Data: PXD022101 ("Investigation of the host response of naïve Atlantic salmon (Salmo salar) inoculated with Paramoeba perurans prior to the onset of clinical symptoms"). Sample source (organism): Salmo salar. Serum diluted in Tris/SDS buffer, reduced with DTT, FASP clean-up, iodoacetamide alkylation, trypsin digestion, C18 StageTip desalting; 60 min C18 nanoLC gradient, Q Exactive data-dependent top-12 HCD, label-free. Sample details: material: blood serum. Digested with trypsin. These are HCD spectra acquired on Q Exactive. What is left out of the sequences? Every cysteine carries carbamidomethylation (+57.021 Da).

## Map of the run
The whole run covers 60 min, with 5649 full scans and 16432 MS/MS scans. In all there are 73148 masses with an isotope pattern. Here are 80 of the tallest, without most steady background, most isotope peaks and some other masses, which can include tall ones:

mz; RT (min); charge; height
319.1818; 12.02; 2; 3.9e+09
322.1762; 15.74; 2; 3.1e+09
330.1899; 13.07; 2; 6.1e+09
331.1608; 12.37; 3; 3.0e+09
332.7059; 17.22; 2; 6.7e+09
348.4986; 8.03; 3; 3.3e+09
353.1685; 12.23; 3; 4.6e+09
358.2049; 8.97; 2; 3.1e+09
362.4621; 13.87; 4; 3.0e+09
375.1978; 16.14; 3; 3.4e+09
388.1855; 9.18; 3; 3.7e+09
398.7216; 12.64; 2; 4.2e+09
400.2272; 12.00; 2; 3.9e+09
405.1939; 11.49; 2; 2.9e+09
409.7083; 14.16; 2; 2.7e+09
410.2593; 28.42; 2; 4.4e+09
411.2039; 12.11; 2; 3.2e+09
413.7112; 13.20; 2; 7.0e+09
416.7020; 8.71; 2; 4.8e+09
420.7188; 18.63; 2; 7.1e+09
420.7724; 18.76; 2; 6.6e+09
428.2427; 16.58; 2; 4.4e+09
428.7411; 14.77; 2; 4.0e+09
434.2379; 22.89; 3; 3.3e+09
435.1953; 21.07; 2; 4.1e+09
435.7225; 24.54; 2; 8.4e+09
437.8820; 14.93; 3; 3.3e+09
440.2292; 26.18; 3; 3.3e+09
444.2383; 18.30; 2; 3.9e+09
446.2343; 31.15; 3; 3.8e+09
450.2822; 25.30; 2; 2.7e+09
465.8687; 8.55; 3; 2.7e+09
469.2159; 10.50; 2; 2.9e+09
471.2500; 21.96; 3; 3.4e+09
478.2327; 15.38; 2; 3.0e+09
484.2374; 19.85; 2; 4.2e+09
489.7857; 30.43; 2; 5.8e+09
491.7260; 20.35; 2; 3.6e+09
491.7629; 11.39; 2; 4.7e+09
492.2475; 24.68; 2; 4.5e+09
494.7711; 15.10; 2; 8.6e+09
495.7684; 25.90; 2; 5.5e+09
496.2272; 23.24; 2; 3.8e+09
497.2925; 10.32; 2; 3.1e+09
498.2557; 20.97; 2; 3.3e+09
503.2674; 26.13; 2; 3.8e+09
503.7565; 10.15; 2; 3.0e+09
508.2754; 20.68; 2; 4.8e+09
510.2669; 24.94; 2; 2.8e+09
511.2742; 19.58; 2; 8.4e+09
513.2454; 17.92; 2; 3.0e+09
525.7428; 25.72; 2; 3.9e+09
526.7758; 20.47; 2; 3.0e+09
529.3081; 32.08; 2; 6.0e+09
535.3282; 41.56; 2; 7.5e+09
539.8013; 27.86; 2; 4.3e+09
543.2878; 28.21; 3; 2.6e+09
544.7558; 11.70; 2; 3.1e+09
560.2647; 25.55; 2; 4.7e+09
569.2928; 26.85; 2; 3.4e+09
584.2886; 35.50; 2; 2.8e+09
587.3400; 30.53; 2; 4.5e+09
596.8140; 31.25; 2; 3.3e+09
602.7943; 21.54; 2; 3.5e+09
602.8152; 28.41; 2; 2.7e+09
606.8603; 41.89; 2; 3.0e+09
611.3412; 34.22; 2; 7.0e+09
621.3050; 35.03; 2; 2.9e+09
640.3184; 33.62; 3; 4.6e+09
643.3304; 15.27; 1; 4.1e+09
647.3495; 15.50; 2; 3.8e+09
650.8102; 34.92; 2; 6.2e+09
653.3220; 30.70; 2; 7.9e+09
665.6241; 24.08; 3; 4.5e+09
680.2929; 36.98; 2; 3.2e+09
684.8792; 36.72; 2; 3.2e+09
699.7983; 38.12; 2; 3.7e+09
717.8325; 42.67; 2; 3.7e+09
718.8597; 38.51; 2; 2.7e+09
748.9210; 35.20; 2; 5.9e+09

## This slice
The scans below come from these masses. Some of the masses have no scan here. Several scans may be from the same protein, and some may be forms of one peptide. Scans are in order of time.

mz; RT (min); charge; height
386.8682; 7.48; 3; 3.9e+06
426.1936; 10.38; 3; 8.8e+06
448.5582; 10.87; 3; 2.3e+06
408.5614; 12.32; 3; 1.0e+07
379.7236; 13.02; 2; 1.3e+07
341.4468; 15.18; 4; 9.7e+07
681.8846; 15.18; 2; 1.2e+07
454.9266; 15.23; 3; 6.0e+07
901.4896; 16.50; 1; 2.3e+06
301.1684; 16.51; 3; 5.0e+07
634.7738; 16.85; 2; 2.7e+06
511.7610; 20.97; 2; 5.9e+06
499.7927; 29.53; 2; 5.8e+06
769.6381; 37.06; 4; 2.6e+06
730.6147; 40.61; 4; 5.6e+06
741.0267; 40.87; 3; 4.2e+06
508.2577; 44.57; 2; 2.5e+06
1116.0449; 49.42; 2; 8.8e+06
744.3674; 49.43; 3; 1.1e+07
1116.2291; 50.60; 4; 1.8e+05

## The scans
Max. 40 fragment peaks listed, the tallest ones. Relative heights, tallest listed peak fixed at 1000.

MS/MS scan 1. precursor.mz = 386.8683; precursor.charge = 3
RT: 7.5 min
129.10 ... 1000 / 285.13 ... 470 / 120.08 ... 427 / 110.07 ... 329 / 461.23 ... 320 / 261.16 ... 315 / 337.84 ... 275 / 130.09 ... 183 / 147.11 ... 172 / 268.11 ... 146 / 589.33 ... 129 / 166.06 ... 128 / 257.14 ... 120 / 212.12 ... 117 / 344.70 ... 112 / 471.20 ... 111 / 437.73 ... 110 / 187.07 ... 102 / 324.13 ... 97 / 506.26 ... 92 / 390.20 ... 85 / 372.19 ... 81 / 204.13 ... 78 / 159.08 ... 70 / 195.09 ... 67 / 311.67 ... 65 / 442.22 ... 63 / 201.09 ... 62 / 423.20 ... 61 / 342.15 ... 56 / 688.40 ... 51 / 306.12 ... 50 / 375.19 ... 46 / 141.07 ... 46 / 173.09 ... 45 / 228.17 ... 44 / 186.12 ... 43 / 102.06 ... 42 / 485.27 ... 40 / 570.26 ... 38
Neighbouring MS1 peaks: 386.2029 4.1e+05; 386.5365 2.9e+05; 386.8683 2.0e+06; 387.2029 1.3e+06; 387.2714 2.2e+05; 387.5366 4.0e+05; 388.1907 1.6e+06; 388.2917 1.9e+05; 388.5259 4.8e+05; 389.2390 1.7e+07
Matched peaks:
147.11: y1+
204.13: y2+
261.16: y3+
390.20: y4+
461.23: y5+
589.33: y6+
688.40: y7+
344.70: y7++
437.73: y9++
506.26: y10++
337.84: y10+++
285.13: b2+
342.15: b3+
471.20: b4+
570.26: b5+
129.10: y1-H2O+
130.09: y1-NH3+
186.12: y2-H2O+
372.19: y4-H2O+
257.14: a2+
159.08: GE-CO internal
173.09: AE-CO internal
187.07: GE internal
195.09: HG internal
201.09: AE internal
228.17: VK internal
306.12: HGE-H2O internal
324.13: HGE internal
423.20: HGEV internal
102.06: Imm-E
110.07: Imm-H
120.08: Imm-F
Suggested sequence: FHGEVKAEGGK
Probability: 0.99
Other possibilities: n/a

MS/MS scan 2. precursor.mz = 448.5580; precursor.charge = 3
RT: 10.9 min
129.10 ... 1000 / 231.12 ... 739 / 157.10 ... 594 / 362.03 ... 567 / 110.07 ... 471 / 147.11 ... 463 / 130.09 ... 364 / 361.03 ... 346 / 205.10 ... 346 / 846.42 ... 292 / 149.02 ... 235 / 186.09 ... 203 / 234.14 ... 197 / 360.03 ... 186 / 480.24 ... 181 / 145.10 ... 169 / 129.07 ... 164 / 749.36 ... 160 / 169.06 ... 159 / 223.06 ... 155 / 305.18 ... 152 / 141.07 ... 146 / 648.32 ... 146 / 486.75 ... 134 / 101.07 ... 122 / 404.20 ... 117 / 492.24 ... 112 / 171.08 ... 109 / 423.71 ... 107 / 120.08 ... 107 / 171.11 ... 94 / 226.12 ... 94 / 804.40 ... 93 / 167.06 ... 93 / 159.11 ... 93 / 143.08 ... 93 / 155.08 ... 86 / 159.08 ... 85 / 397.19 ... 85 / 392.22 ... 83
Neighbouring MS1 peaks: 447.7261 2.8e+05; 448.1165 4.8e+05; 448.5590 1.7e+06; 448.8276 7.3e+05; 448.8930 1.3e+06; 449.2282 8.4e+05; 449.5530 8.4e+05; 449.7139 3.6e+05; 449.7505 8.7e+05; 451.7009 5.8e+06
Matched peaks:
147.11: y1+
234.14: y2+
305.18: y3+
648.32: y6+
749.36: y7+
846.42: y8+
423.71: y8++
492.24: y9++
129.10: y1-H2O+
130.09: y1-NH3+
480.24: b4-H2O+
397.19: b7-H2O++
205.10: a2+
110.07: Imm-H
Suggested sequence: TMKHPTDLDASK
Probability: 0.99
Other possibilities: n/a

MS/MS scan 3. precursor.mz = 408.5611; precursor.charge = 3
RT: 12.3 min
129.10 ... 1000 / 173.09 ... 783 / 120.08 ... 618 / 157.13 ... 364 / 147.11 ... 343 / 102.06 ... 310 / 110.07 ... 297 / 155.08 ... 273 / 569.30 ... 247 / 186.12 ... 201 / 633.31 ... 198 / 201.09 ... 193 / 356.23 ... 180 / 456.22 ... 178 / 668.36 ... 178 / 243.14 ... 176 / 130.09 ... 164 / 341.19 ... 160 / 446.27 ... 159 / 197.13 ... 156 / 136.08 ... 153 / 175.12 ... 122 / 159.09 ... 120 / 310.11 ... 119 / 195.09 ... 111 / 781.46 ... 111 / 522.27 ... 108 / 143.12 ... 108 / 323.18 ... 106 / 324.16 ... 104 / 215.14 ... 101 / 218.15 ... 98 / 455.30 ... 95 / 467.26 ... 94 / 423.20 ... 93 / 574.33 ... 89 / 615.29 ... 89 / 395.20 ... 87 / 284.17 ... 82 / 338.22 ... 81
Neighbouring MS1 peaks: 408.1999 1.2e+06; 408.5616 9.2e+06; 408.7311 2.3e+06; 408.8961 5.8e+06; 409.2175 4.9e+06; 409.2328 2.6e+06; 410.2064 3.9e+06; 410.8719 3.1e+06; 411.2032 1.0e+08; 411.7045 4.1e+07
Matched peaks:
147.11: y1+
284.17: y2+
341.19: y3+
456.22: y4+
569.30: y5+
668.36: y6+
781.46: y7+
201.09: b2+
129.10: y1-H2O+
130.09: y1-NH3+
323.18: y3-H2O+
324.16: y3-NH3+
446.27: y8-H2O++
173.09: a2+
243.14: GGK internal
310.11: DGH internal
356.23: GGKL internal
423.20: IDGH internal
102.06: Imm-E
110.07: Imm-H
Suggested sequence: AEGGKLVIDGHK
Probability: 0.99
Other possibilities: n/a

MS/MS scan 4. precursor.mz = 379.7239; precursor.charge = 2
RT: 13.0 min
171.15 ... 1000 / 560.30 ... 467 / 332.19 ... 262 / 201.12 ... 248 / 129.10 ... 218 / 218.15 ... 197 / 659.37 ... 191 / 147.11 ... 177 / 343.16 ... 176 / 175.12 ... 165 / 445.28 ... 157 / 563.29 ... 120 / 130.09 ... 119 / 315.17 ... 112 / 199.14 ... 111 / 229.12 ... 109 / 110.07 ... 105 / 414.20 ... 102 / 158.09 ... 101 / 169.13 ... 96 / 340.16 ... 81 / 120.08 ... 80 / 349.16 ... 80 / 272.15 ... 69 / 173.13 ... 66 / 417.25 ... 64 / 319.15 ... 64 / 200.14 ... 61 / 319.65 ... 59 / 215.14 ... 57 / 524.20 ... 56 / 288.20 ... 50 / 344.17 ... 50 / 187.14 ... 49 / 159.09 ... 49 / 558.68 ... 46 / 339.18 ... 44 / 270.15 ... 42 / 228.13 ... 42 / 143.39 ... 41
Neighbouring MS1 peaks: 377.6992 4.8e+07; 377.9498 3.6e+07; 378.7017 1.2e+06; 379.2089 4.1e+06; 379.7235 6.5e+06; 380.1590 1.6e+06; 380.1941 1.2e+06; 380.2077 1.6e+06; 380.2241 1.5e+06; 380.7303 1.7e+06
Matched peaks:
147.11: y1+
218.15: y2+
332.19: y3+
445.28: y4+
560.30: y5+
659.37: y6+
199.14: b2+
129.10: y1-H2O+
130.09: y1-NH3+
200.14: y2-H2O+
201.12: y2-NH3+
315.17: y3-NH3+
171.15: a2+
228.13: IN internal
229.12: DI internal
343.16: DIN internal
414.20: DINA internal
Suggested sequence: VVDINAK
Probability: 0.99
Other possibilities: n/a

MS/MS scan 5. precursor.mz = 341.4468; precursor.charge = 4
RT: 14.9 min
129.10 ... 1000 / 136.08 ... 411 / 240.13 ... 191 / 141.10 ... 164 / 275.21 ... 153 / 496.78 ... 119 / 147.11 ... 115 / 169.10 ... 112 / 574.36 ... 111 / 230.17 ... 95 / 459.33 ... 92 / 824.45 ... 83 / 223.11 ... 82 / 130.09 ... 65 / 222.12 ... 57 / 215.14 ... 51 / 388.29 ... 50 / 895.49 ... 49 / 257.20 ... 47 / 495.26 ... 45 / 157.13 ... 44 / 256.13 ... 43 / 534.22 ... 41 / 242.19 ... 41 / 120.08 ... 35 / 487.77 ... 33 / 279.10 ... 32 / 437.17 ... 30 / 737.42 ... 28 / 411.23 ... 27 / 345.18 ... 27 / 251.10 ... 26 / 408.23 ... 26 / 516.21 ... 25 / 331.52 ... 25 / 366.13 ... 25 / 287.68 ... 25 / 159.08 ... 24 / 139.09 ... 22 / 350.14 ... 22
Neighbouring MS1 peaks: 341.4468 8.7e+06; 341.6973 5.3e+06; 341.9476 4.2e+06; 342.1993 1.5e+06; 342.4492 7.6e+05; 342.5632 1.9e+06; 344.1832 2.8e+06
Matched peaks:
147.11: y1+
275.21: y2+
388.29: y3+
459.33: y4+
230.17: y4++
574.36: y5+
287.68: y5++
737.42: y6+
824.45: y7+
895.49: y8+
496.78: y9++
331.52: y9+++
129.10: y1-H2O+
130.09: y1-NH3+
257.20: y2-H2O+
487.77: y9-H2O++
215.14: a2+
141.10: PA-CO internal
159.08: AS internal
169.10: PA internal
223.11: SY-CO internal
242.19: IK internal
251.10: SY internal
256.13: PAS internal
279.10: YD internal
350.14: YDA internal
366.13: SYD internal
437.17: ASYD internal
534.22: PASYD internal
136.08: Imm-Y
Suggested sequence: LEKPASYDAIKK
Probability: 0.99
Other possibilities: n/a

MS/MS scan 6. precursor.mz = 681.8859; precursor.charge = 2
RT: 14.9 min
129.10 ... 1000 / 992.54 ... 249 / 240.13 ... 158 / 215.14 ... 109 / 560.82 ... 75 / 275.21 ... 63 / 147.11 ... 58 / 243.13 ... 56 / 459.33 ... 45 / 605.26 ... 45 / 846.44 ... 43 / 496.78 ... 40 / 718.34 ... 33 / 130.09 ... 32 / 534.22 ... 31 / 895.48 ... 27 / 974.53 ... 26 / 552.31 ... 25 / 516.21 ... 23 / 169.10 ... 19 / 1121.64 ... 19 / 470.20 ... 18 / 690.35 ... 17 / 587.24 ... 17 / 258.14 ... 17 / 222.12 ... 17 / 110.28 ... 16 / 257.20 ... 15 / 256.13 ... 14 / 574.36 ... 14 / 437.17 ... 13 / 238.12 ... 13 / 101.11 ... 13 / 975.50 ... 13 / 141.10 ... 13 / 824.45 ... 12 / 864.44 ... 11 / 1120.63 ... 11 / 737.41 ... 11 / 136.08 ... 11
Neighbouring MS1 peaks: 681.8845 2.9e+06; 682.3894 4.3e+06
The same neutral mass as scan 5, in a different charge state and at about the same time. Shared peaks include scan 5's y1+, y2+, y4+, y5+, y6+, y7+, y8+ and y9++.
Matched peaks:
147.11: y1+
275.21: y2+
459.33: y4+
574.36: y5+
737.41: y6+
824.45: y7+
895.48: y8+
992.54: y9+
496.78: y9++
1120.63: y10+
560.82: y10++
243.13: b2+
129.10: y1-H2O+
130.09: y1-NH3+
257.20: y2-H2O+
974.53: y9-H2O+
552.31: y10-NH3++
215.14: a2+
238.12: PAS-H2O internal
256.13: PAS internal
437.17: ASYD internal
534.22: PASYD internal
605.26: PASYDA internal
101.11: Imm-K
136.08: Imm-Y
Suggested sequence: LEKPASYDAIKK
Probability: 0.99
Other possibilities: n/a

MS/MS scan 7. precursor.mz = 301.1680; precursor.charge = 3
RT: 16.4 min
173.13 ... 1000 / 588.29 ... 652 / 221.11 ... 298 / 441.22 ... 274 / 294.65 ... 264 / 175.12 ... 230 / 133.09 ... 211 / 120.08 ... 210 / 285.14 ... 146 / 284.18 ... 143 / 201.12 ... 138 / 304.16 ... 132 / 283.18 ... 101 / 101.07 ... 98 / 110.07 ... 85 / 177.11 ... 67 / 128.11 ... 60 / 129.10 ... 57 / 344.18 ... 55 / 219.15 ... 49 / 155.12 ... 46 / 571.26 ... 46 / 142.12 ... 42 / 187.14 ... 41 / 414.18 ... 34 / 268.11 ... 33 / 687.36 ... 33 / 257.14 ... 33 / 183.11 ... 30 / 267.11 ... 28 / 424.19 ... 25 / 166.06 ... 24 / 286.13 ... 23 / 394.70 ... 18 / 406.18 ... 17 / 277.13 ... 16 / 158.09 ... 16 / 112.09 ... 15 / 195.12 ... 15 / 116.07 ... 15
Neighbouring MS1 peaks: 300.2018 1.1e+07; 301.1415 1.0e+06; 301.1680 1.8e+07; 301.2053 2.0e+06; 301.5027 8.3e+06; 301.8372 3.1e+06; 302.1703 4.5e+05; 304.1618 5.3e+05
Matched peaks:
175.12: y1+
304.16: y2+
441.22: y3+
221.11: y3++
588.29: y4+
294.65: y4++
687.36: y5+
344.18: y5++
394.70: y6++
158.09: y1-NH3+
424.19: y3-NH3+
571.26: y4-NH3+
286.13: y4-NH3++
187.14: a2+
173.13: TV-CO internal
183.11: TV-H2O internal
201.12: TV internal
257.14: FH-CO internal
267.11: HE internal
285.14: FH internal
414.18: FHE internal
110.07: Imm-H
112.09: Imm-R-NH3
120.08: Imm-F
Suggested sequence: ITVFHER
Probability: 0.99
Other possibilities: n/a

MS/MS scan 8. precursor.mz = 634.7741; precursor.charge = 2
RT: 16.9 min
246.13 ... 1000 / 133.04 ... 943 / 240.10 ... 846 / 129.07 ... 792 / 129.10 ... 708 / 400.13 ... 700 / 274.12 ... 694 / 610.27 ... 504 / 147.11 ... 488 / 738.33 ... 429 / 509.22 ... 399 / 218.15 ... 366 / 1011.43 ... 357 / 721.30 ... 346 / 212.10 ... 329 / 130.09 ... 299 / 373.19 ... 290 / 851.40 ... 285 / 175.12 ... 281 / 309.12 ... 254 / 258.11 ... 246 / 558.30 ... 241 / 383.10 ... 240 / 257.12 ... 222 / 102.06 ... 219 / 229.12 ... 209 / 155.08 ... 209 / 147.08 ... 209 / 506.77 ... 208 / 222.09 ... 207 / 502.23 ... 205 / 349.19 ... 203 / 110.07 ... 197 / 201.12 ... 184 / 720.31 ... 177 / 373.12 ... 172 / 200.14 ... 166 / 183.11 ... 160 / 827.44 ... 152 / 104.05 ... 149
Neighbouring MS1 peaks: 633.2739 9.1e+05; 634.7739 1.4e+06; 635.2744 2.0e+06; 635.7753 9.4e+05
Matched peaks:
147.11: y1+
218.15: y2+
349.19: y3+
509.22: y4+
610.27: y5+
738.33: y6+
851.40: y7+
258.11: b2+
129.10: y1-H2O+
130.09: y1-NH3+
200.14: y2-H2O+
201.12: y2-NH3+
720.31: y6-H2O+
721.30: y6-NH3+
240.10: b2-H2O+
400.13: b3-H2O+
102.06: a1+
246.13: CL-CO internal
274.12: CL internal
104.05: Imm-M
133.04: Imm-C(cam)
Suggested sequence: EQCLQTCMAK
Probability: 0.99
Other possibilities: n/a

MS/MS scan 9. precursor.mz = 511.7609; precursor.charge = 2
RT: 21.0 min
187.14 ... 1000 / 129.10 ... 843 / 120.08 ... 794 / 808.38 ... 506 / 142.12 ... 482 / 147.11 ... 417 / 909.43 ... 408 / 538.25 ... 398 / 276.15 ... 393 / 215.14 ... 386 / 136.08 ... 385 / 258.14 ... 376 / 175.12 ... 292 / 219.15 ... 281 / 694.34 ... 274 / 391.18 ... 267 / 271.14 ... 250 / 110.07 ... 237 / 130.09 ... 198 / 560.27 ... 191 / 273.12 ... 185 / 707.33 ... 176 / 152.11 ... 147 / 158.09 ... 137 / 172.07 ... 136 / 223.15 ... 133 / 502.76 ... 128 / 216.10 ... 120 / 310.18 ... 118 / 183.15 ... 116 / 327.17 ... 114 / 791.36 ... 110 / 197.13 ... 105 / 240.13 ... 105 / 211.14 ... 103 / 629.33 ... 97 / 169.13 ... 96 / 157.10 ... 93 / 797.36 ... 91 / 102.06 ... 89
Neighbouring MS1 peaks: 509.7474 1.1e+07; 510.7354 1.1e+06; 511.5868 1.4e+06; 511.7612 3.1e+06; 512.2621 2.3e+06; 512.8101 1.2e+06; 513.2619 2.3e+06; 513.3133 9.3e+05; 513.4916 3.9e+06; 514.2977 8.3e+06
Matched peaks:
147.11: y1+
276.15: y2+
391.18: y3+
538.25: y4+
694.34: y6+
808.38: y7+
909.43: y8+
215.14: b2+
129.10: y1-H2O+
130.09: y1-NH3+
258.14: y2-H2O+
791.36: y7-NH3+
197.13: b2-H2O+
187.14: a2+
502.76: precursor-H2O++
157.10: GV internal
172.07: NG internal
216.10: TN internal
271.14: NGV internal
273.12: TNG internal
102.06: Imm-E
120.08: Imm-F
Suggested sequence: ITNGVFDEK
Probability: 0.99
Other possibilities: n/a

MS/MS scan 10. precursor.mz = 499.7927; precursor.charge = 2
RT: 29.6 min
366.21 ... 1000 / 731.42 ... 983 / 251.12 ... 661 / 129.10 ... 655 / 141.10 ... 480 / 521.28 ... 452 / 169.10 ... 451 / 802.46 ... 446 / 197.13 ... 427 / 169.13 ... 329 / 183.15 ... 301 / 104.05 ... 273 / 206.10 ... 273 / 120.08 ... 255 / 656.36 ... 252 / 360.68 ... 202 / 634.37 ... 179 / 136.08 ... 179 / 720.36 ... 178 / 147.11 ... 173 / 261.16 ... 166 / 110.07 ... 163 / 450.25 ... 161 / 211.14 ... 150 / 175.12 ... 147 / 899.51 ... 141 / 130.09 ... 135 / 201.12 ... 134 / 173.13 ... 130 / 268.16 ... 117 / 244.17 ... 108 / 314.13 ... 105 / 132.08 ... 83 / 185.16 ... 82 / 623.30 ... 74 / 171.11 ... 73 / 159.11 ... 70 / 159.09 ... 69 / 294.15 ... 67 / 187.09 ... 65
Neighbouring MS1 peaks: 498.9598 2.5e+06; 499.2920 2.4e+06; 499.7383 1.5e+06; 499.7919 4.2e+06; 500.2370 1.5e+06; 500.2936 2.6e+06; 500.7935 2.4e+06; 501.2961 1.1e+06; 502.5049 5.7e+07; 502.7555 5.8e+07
Matched peaks:
175.12: y1+
521.28: y4+
634.37: y5+
731.42: y6+
366.21: y6++
802.46: y7+
899.51: y8+
197.13: b2+
268.16: b3+
169.13: a2+
141.10: PA-CO internal
169.10: PA internal
183.15: PI-CO internal
211.14: PI internal
120.08: Imm-F
Suggested sequence: VPAPIAQFR
Probability: 0.99
Other possibilities: n/a

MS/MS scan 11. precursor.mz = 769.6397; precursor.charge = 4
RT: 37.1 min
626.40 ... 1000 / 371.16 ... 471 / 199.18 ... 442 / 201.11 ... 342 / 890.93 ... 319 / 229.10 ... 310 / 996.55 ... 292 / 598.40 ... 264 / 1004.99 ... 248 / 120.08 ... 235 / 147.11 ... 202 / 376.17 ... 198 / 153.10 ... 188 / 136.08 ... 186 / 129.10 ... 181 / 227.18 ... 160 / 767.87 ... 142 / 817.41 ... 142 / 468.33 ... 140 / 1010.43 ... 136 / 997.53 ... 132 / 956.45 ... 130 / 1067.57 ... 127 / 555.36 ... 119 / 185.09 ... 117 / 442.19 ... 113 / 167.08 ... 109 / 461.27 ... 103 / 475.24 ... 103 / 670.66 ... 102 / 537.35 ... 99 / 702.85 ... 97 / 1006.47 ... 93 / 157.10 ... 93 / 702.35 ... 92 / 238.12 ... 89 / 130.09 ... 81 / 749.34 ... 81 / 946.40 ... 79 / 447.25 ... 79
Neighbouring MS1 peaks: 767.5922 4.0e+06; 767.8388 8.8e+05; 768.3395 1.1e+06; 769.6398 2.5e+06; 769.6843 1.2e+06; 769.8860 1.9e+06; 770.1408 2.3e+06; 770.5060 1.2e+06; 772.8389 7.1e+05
Matched peaks:
147.11: y1+
461.27: y4+
702.35: y12++
767.87: y13++
817.41: y14++
890.93: y15++
956.45: y16++
1004.99: y17++
468.33: b4+
555.36: b5+
626.40: b6+
996.55: b10+
1067.57: b11+
129.10: y1-H2O+
130.09: y1-NH3+
120.08: b2-NH3++
537.35: b5-H2O+
598.40: a6+
157.10: GV internal
167.08: PS-H2O internal
185.09: PS internal
201.11: PM-CO internal
229.10: PM internal
371.16: PSAD internal
376.17: PMF internal
442.19: PSADA internal
475.24: PMFV internal
136.08: Imm-Y
702.85: y12++ iso1
Suggested sequence: RVVISAPSADAPMFVMGVNHEKYDNSLK
Probability: 0.90
Other possibilities: n/a

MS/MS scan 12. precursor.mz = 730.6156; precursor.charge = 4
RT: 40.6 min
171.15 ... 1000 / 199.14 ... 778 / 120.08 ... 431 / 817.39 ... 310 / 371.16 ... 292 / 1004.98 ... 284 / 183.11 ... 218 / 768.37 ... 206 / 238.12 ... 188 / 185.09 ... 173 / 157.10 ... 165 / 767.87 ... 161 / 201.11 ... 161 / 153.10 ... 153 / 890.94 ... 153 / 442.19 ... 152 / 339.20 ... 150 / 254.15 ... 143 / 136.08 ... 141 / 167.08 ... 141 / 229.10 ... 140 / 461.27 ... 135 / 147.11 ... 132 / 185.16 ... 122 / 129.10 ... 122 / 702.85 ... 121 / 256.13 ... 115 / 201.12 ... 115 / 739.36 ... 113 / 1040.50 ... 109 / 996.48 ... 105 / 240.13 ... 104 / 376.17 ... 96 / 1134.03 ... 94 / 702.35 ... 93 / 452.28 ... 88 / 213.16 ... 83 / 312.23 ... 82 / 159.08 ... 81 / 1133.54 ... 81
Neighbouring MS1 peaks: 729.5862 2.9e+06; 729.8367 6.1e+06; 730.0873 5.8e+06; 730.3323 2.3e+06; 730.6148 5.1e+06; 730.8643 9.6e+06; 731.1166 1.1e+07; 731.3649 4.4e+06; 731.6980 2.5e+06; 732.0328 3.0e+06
Compared with scan 11, the neutral mass is about 156.10 Da lighter. Shared peaks include scan 11's y1+, y4+, y12++, y13++, y14++, y15++ and y17++. Moved by the same mass: that scan's b4+ to 312.23 (b3+ here).
Matched peaks:
147.11: y1+
461.27: y4+
739.36: y6+
996.48: y8+
1133.54: y9+
702.35: y12++
767.87: y13++
817.39: y14++
890.94: y15++
1004.98: y17++
1040.50: y18++
199.14: b2+
312.23: b3+
129.10: y1-H2O+
452.28: b5-H2O+
171.15: a2+
157.10: GV internal
159.08: SA internal
167.08: PS-H2O internal
183.11: IS-H2O internal
185.09: PS internal
185.16: VI-CO internal
201.11: PM-CO internal
201.12: IS internal
213.16: VI internal
229.10: PM internal
238.12: SAP-H2O internal
256.13: SAP internal
371.16: PSAD internal
376.17: PMF internal
442.19: PSADA internal
120.08: Imm-F
136.08: Imm-Y
702.85: y12++ iso1
768.37: y13++ iso1
Suggested sequence: VVISAPSADAPMFVMGVNHEKYDNSLK
Probability: 0.99
Other possibilities: n/a

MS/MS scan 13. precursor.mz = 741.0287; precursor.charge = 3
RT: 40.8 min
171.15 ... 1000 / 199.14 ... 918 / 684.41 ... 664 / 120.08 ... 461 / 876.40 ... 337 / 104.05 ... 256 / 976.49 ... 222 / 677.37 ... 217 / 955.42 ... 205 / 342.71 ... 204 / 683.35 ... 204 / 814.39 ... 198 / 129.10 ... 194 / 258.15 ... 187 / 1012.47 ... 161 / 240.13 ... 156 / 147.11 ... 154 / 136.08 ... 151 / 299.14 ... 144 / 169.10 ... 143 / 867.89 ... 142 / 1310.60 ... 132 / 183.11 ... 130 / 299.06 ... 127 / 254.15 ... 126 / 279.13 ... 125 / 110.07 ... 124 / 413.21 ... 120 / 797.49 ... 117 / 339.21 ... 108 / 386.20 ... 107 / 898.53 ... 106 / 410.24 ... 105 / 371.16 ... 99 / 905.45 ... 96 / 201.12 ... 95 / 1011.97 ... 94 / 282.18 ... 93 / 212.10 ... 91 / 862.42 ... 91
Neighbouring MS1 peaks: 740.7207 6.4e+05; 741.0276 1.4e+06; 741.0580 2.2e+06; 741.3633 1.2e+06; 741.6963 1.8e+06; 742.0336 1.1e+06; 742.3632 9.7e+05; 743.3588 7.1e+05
Matched peaks:
147.11: y1+
413.21: y3+
683.35: y6+
814.39: y7+
876.40: y16++
955.42: y18++
1011.97: y19++
199.14: b2+
862.42: b9+
129.10: y1-H2O+
258.15: y2-H2O+
867.89: y16-NH3++
171.15: a2+
169.10: AP internal
183.11: IS-H2O internal
201.12: IS internal
104.05: Imm-M
110.07: Imm-H
120.08: Imm-F
1012.47: y19++ iso1
Suggested sequence: VVISAPSADAPMFVMGVNHEK with a sodium ion in place of a proton (+21.982 Da) (unlocalised)
Probability: 0.40
Other possibilities: n/a

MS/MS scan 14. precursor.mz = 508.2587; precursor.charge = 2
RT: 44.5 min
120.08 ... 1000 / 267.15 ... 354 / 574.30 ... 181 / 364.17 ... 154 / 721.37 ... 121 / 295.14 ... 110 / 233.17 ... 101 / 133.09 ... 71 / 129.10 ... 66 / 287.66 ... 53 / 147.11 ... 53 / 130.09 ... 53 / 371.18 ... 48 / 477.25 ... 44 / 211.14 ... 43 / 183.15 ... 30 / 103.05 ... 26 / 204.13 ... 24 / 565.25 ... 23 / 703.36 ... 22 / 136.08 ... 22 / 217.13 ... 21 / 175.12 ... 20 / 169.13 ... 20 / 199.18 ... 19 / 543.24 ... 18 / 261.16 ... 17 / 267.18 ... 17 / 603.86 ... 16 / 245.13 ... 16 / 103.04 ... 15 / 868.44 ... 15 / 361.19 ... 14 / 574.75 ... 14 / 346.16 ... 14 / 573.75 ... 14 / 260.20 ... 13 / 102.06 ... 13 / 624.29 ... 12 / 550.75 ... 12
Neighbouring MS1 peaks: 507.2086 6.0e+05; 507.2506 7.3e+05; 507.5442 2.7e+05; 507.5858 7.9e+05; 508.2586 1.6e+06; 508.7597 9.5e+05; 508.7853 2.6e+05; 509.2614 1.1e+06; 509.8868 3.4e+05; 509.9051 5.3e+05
Matched peaks:
147.11: y1+
204.13: y2+
364.17: y3+
477.25: y4+
574.30: y5+
287.66: y5++
721.37: y6+
361.19: y6++
868.44: y7+
295.14: b2+
129.10: y1-H2O+
130.09: y1-NH3+
346.16: y3-H2O+
267.15: a2+
183.15: PL-CO internal
211.14: PL internal
217.13: FP-CO internal
245.13: FP internal
371.18: PLC internal
120.08: Imm-F
Suggested sequence: FFFPLCGK
Probability: 0.99
Other possibilities: n/a

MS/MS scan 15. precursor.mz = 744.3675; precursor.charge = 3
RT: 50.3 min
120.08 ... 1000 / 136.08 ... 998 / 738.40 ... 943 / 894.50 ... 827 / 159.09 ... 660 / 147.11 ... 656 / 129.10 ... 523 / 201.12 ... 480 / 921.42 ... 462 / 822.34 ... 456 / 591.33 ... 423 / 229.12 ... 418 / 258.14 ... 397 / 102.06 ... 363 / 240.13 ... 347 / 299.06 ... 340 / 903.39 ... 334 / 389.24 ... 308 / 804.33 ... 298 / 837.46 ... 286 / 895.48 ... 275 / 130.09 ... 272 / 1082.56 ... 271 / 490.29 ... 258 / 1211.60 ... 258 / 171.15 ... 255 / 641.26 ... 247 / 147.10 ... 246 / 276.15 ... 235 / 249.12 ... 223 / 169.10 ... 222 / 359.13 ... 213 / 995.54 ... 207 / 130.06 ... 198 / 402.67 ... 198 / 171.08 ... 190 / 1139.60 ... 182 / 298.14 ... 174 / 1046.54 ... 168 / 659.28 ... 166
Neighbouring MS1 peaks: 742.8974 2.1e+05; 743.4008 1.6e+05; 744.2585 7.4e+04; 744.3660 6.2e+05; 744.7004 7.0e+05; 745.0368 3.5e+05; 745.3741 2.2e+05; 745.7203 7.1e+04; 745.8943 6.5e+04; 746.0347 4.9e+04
Matched peaks:
147.11: y1+
276.15: y2+
389.24: y3+
490.29: y4+
591.33: y5+
738.40: y6+
837.46: y7+
894.50: y8+
995.54: y9+
1082.56: y10+
1211.60: y11+
359.13: b3+
659.28: b7+
822.34: b8+
921.42: b9+
129.10: y1-H2O+
130.09: y1-NH3+
258.14: y2-H2O+
641.26: b7-H2O+
804.33: b8-H2O+
903.39: b9-H2O+
201.12: VE-CO internal
229.12: VE internal
249.12: FT internal
102.06: Imm-E
120.08: Imm-F
136.08: Imm-Y
159.09: Imm-W
Suggested sequence: WGDAGATYVVESTGVFTTIEK
Probability: 0.99
Other possibilities: n/a

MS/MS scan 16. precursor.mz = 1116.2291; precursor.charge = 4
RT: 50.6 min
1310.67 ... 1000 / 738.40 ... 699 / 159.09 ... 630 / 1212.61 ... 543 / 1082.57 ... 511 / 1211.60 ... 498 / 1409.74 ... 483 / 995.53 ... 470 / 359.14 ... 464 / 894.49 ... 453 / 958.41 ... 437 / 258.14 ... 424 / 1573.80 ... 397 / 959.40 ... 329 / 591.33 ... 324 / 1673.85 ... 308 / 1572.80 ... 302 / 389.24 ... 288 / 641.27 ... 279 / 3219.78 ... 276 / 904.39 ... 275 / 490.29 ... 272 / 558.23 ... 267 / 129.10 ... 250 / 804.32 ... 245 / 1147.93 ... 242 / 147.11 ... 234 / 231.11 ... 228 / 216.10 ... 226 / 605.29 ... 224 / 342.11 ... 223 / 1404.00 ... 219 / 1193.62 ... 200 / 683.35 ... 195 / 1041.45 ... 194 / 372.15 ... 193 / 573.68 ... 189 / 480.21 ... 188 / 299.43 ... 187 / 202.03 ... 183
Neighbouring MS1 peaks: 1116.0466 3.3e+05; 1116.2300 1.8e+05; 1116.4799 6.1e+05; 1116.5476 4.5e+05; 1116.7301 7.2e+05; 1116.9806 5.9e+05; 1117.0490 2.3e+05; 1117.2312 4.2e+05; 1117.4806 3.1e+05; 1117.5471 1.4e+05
Matched peaks: none made
Suggested sequence: no peptide assigned
Several fragments fit a peptide of similar m/z: WGDAGATYVVESTGVFTTIEK [z=2] - y1+ 147.11, b3+ 359.14, y3+ 389.24, y4+ 490.29, b6+ 558.23, y8+ 894.49, y9+ 995.53, y10+ 1082.57, y13+ 1409.74

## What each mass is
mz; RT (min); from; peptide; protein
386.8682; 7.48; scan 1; FHGEVKAEGGK; Glyceraldehyde-3-phosphate dehydrogenase (B5DGR2)
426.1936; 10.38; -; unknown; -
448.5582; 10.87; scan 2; TMKHPTDLDASK; ckmt2
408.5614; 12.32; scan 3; AEGGKLVIDGHK; Glyceraldehyde-3-phosphate dehydrogenase (B5DGR2)
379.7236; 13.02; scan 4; VVDINAK; Urokinase plasminogen activator surface receptor isoform X2 (A0A1S3N9A4)
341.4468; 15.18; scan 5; LEKPASYDAIKK; Glyceraldehyde-3-phosphate dehydrogenase (B5DGR2)
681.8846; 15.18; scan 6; LEKPASYDAIKK; Glyceraldehyde-3-phosphate dehydrogenase (B5DGR2)
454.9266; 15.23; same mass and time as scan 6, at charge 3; LEKPASYDAIKK; Glyceraldehyde-3-phosphate dehydrogenase (B5DGR2)
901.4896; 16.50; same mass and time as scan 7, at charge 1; ITVFHER; Glyceraldehyde-3-phosphate dehydrogenase (B5DGR2)
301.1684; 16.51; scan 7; ITVFHER; Glyceraldehyde-3-phosphate dehydrogenase (B5DGR2)
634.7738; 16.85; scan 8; EQCLQTCMAK; Actinia tenebrosa protease inhibitors (A0A1S3KZK6)
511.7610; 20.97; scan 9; ITNGVFDEK; ckmt2
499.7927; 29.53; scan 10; VPAPIAQFR; ckmt2
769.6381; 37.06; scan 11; RVVISAPSADAPMFVMGVNHEKYDNSLK; Glyceraldehyde-3-phosphate dehydrogenase (B5DGR2)
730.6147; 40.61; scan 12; VVISAPSADAPMFVMGVNHEKYDNSLK; Glyceraldehyde-3-phosphate dehydrogenase (B5DGR2)
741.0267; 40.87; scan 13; VVISAPSADAPMFVMGVNHEK with a sodium ion in place of a proton (+21.982 Da) (unlocalised) (only a guess); Glyceraldehyde-3-phosphate dehydrogenase (B5DGR2), if the peptide is right
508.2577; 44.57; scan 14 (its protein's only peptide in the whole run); FFFPLCGK; TPMT (rests on one peptide)
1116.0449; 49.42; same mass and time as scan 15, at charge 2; WGDAGATYVVESTGVFTTIEK; Glyceraldehyde-3-phosphate dehydrogenase (B5DGR2)
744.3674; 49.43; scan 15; WGDAGATYVVESTGVFTTIEK; Glyceraldehyde-3-phosphate dehydrogenase (B5DGR2)
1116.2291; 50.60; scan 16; unknown; -

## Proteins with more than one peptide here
- Scans 1, 3, 5, 6, 7, 11, 12 and 15: 7 peptides of Glyceraldehyde-3-phosphate dehydrogenase (B5DGR2). These scans cover residues 55-79, 86-106, 117-144 and 248-259 of its 334 residues. Scan 13 may belong here too.
- Scans 2, 9 and 10: 3 peptides of Creatine kinase S-type, mitochondrial (ckmt2, A0ABM3EQD8). These scans cover residues 137-148, 178-186 and 437-445 of its 446 residues.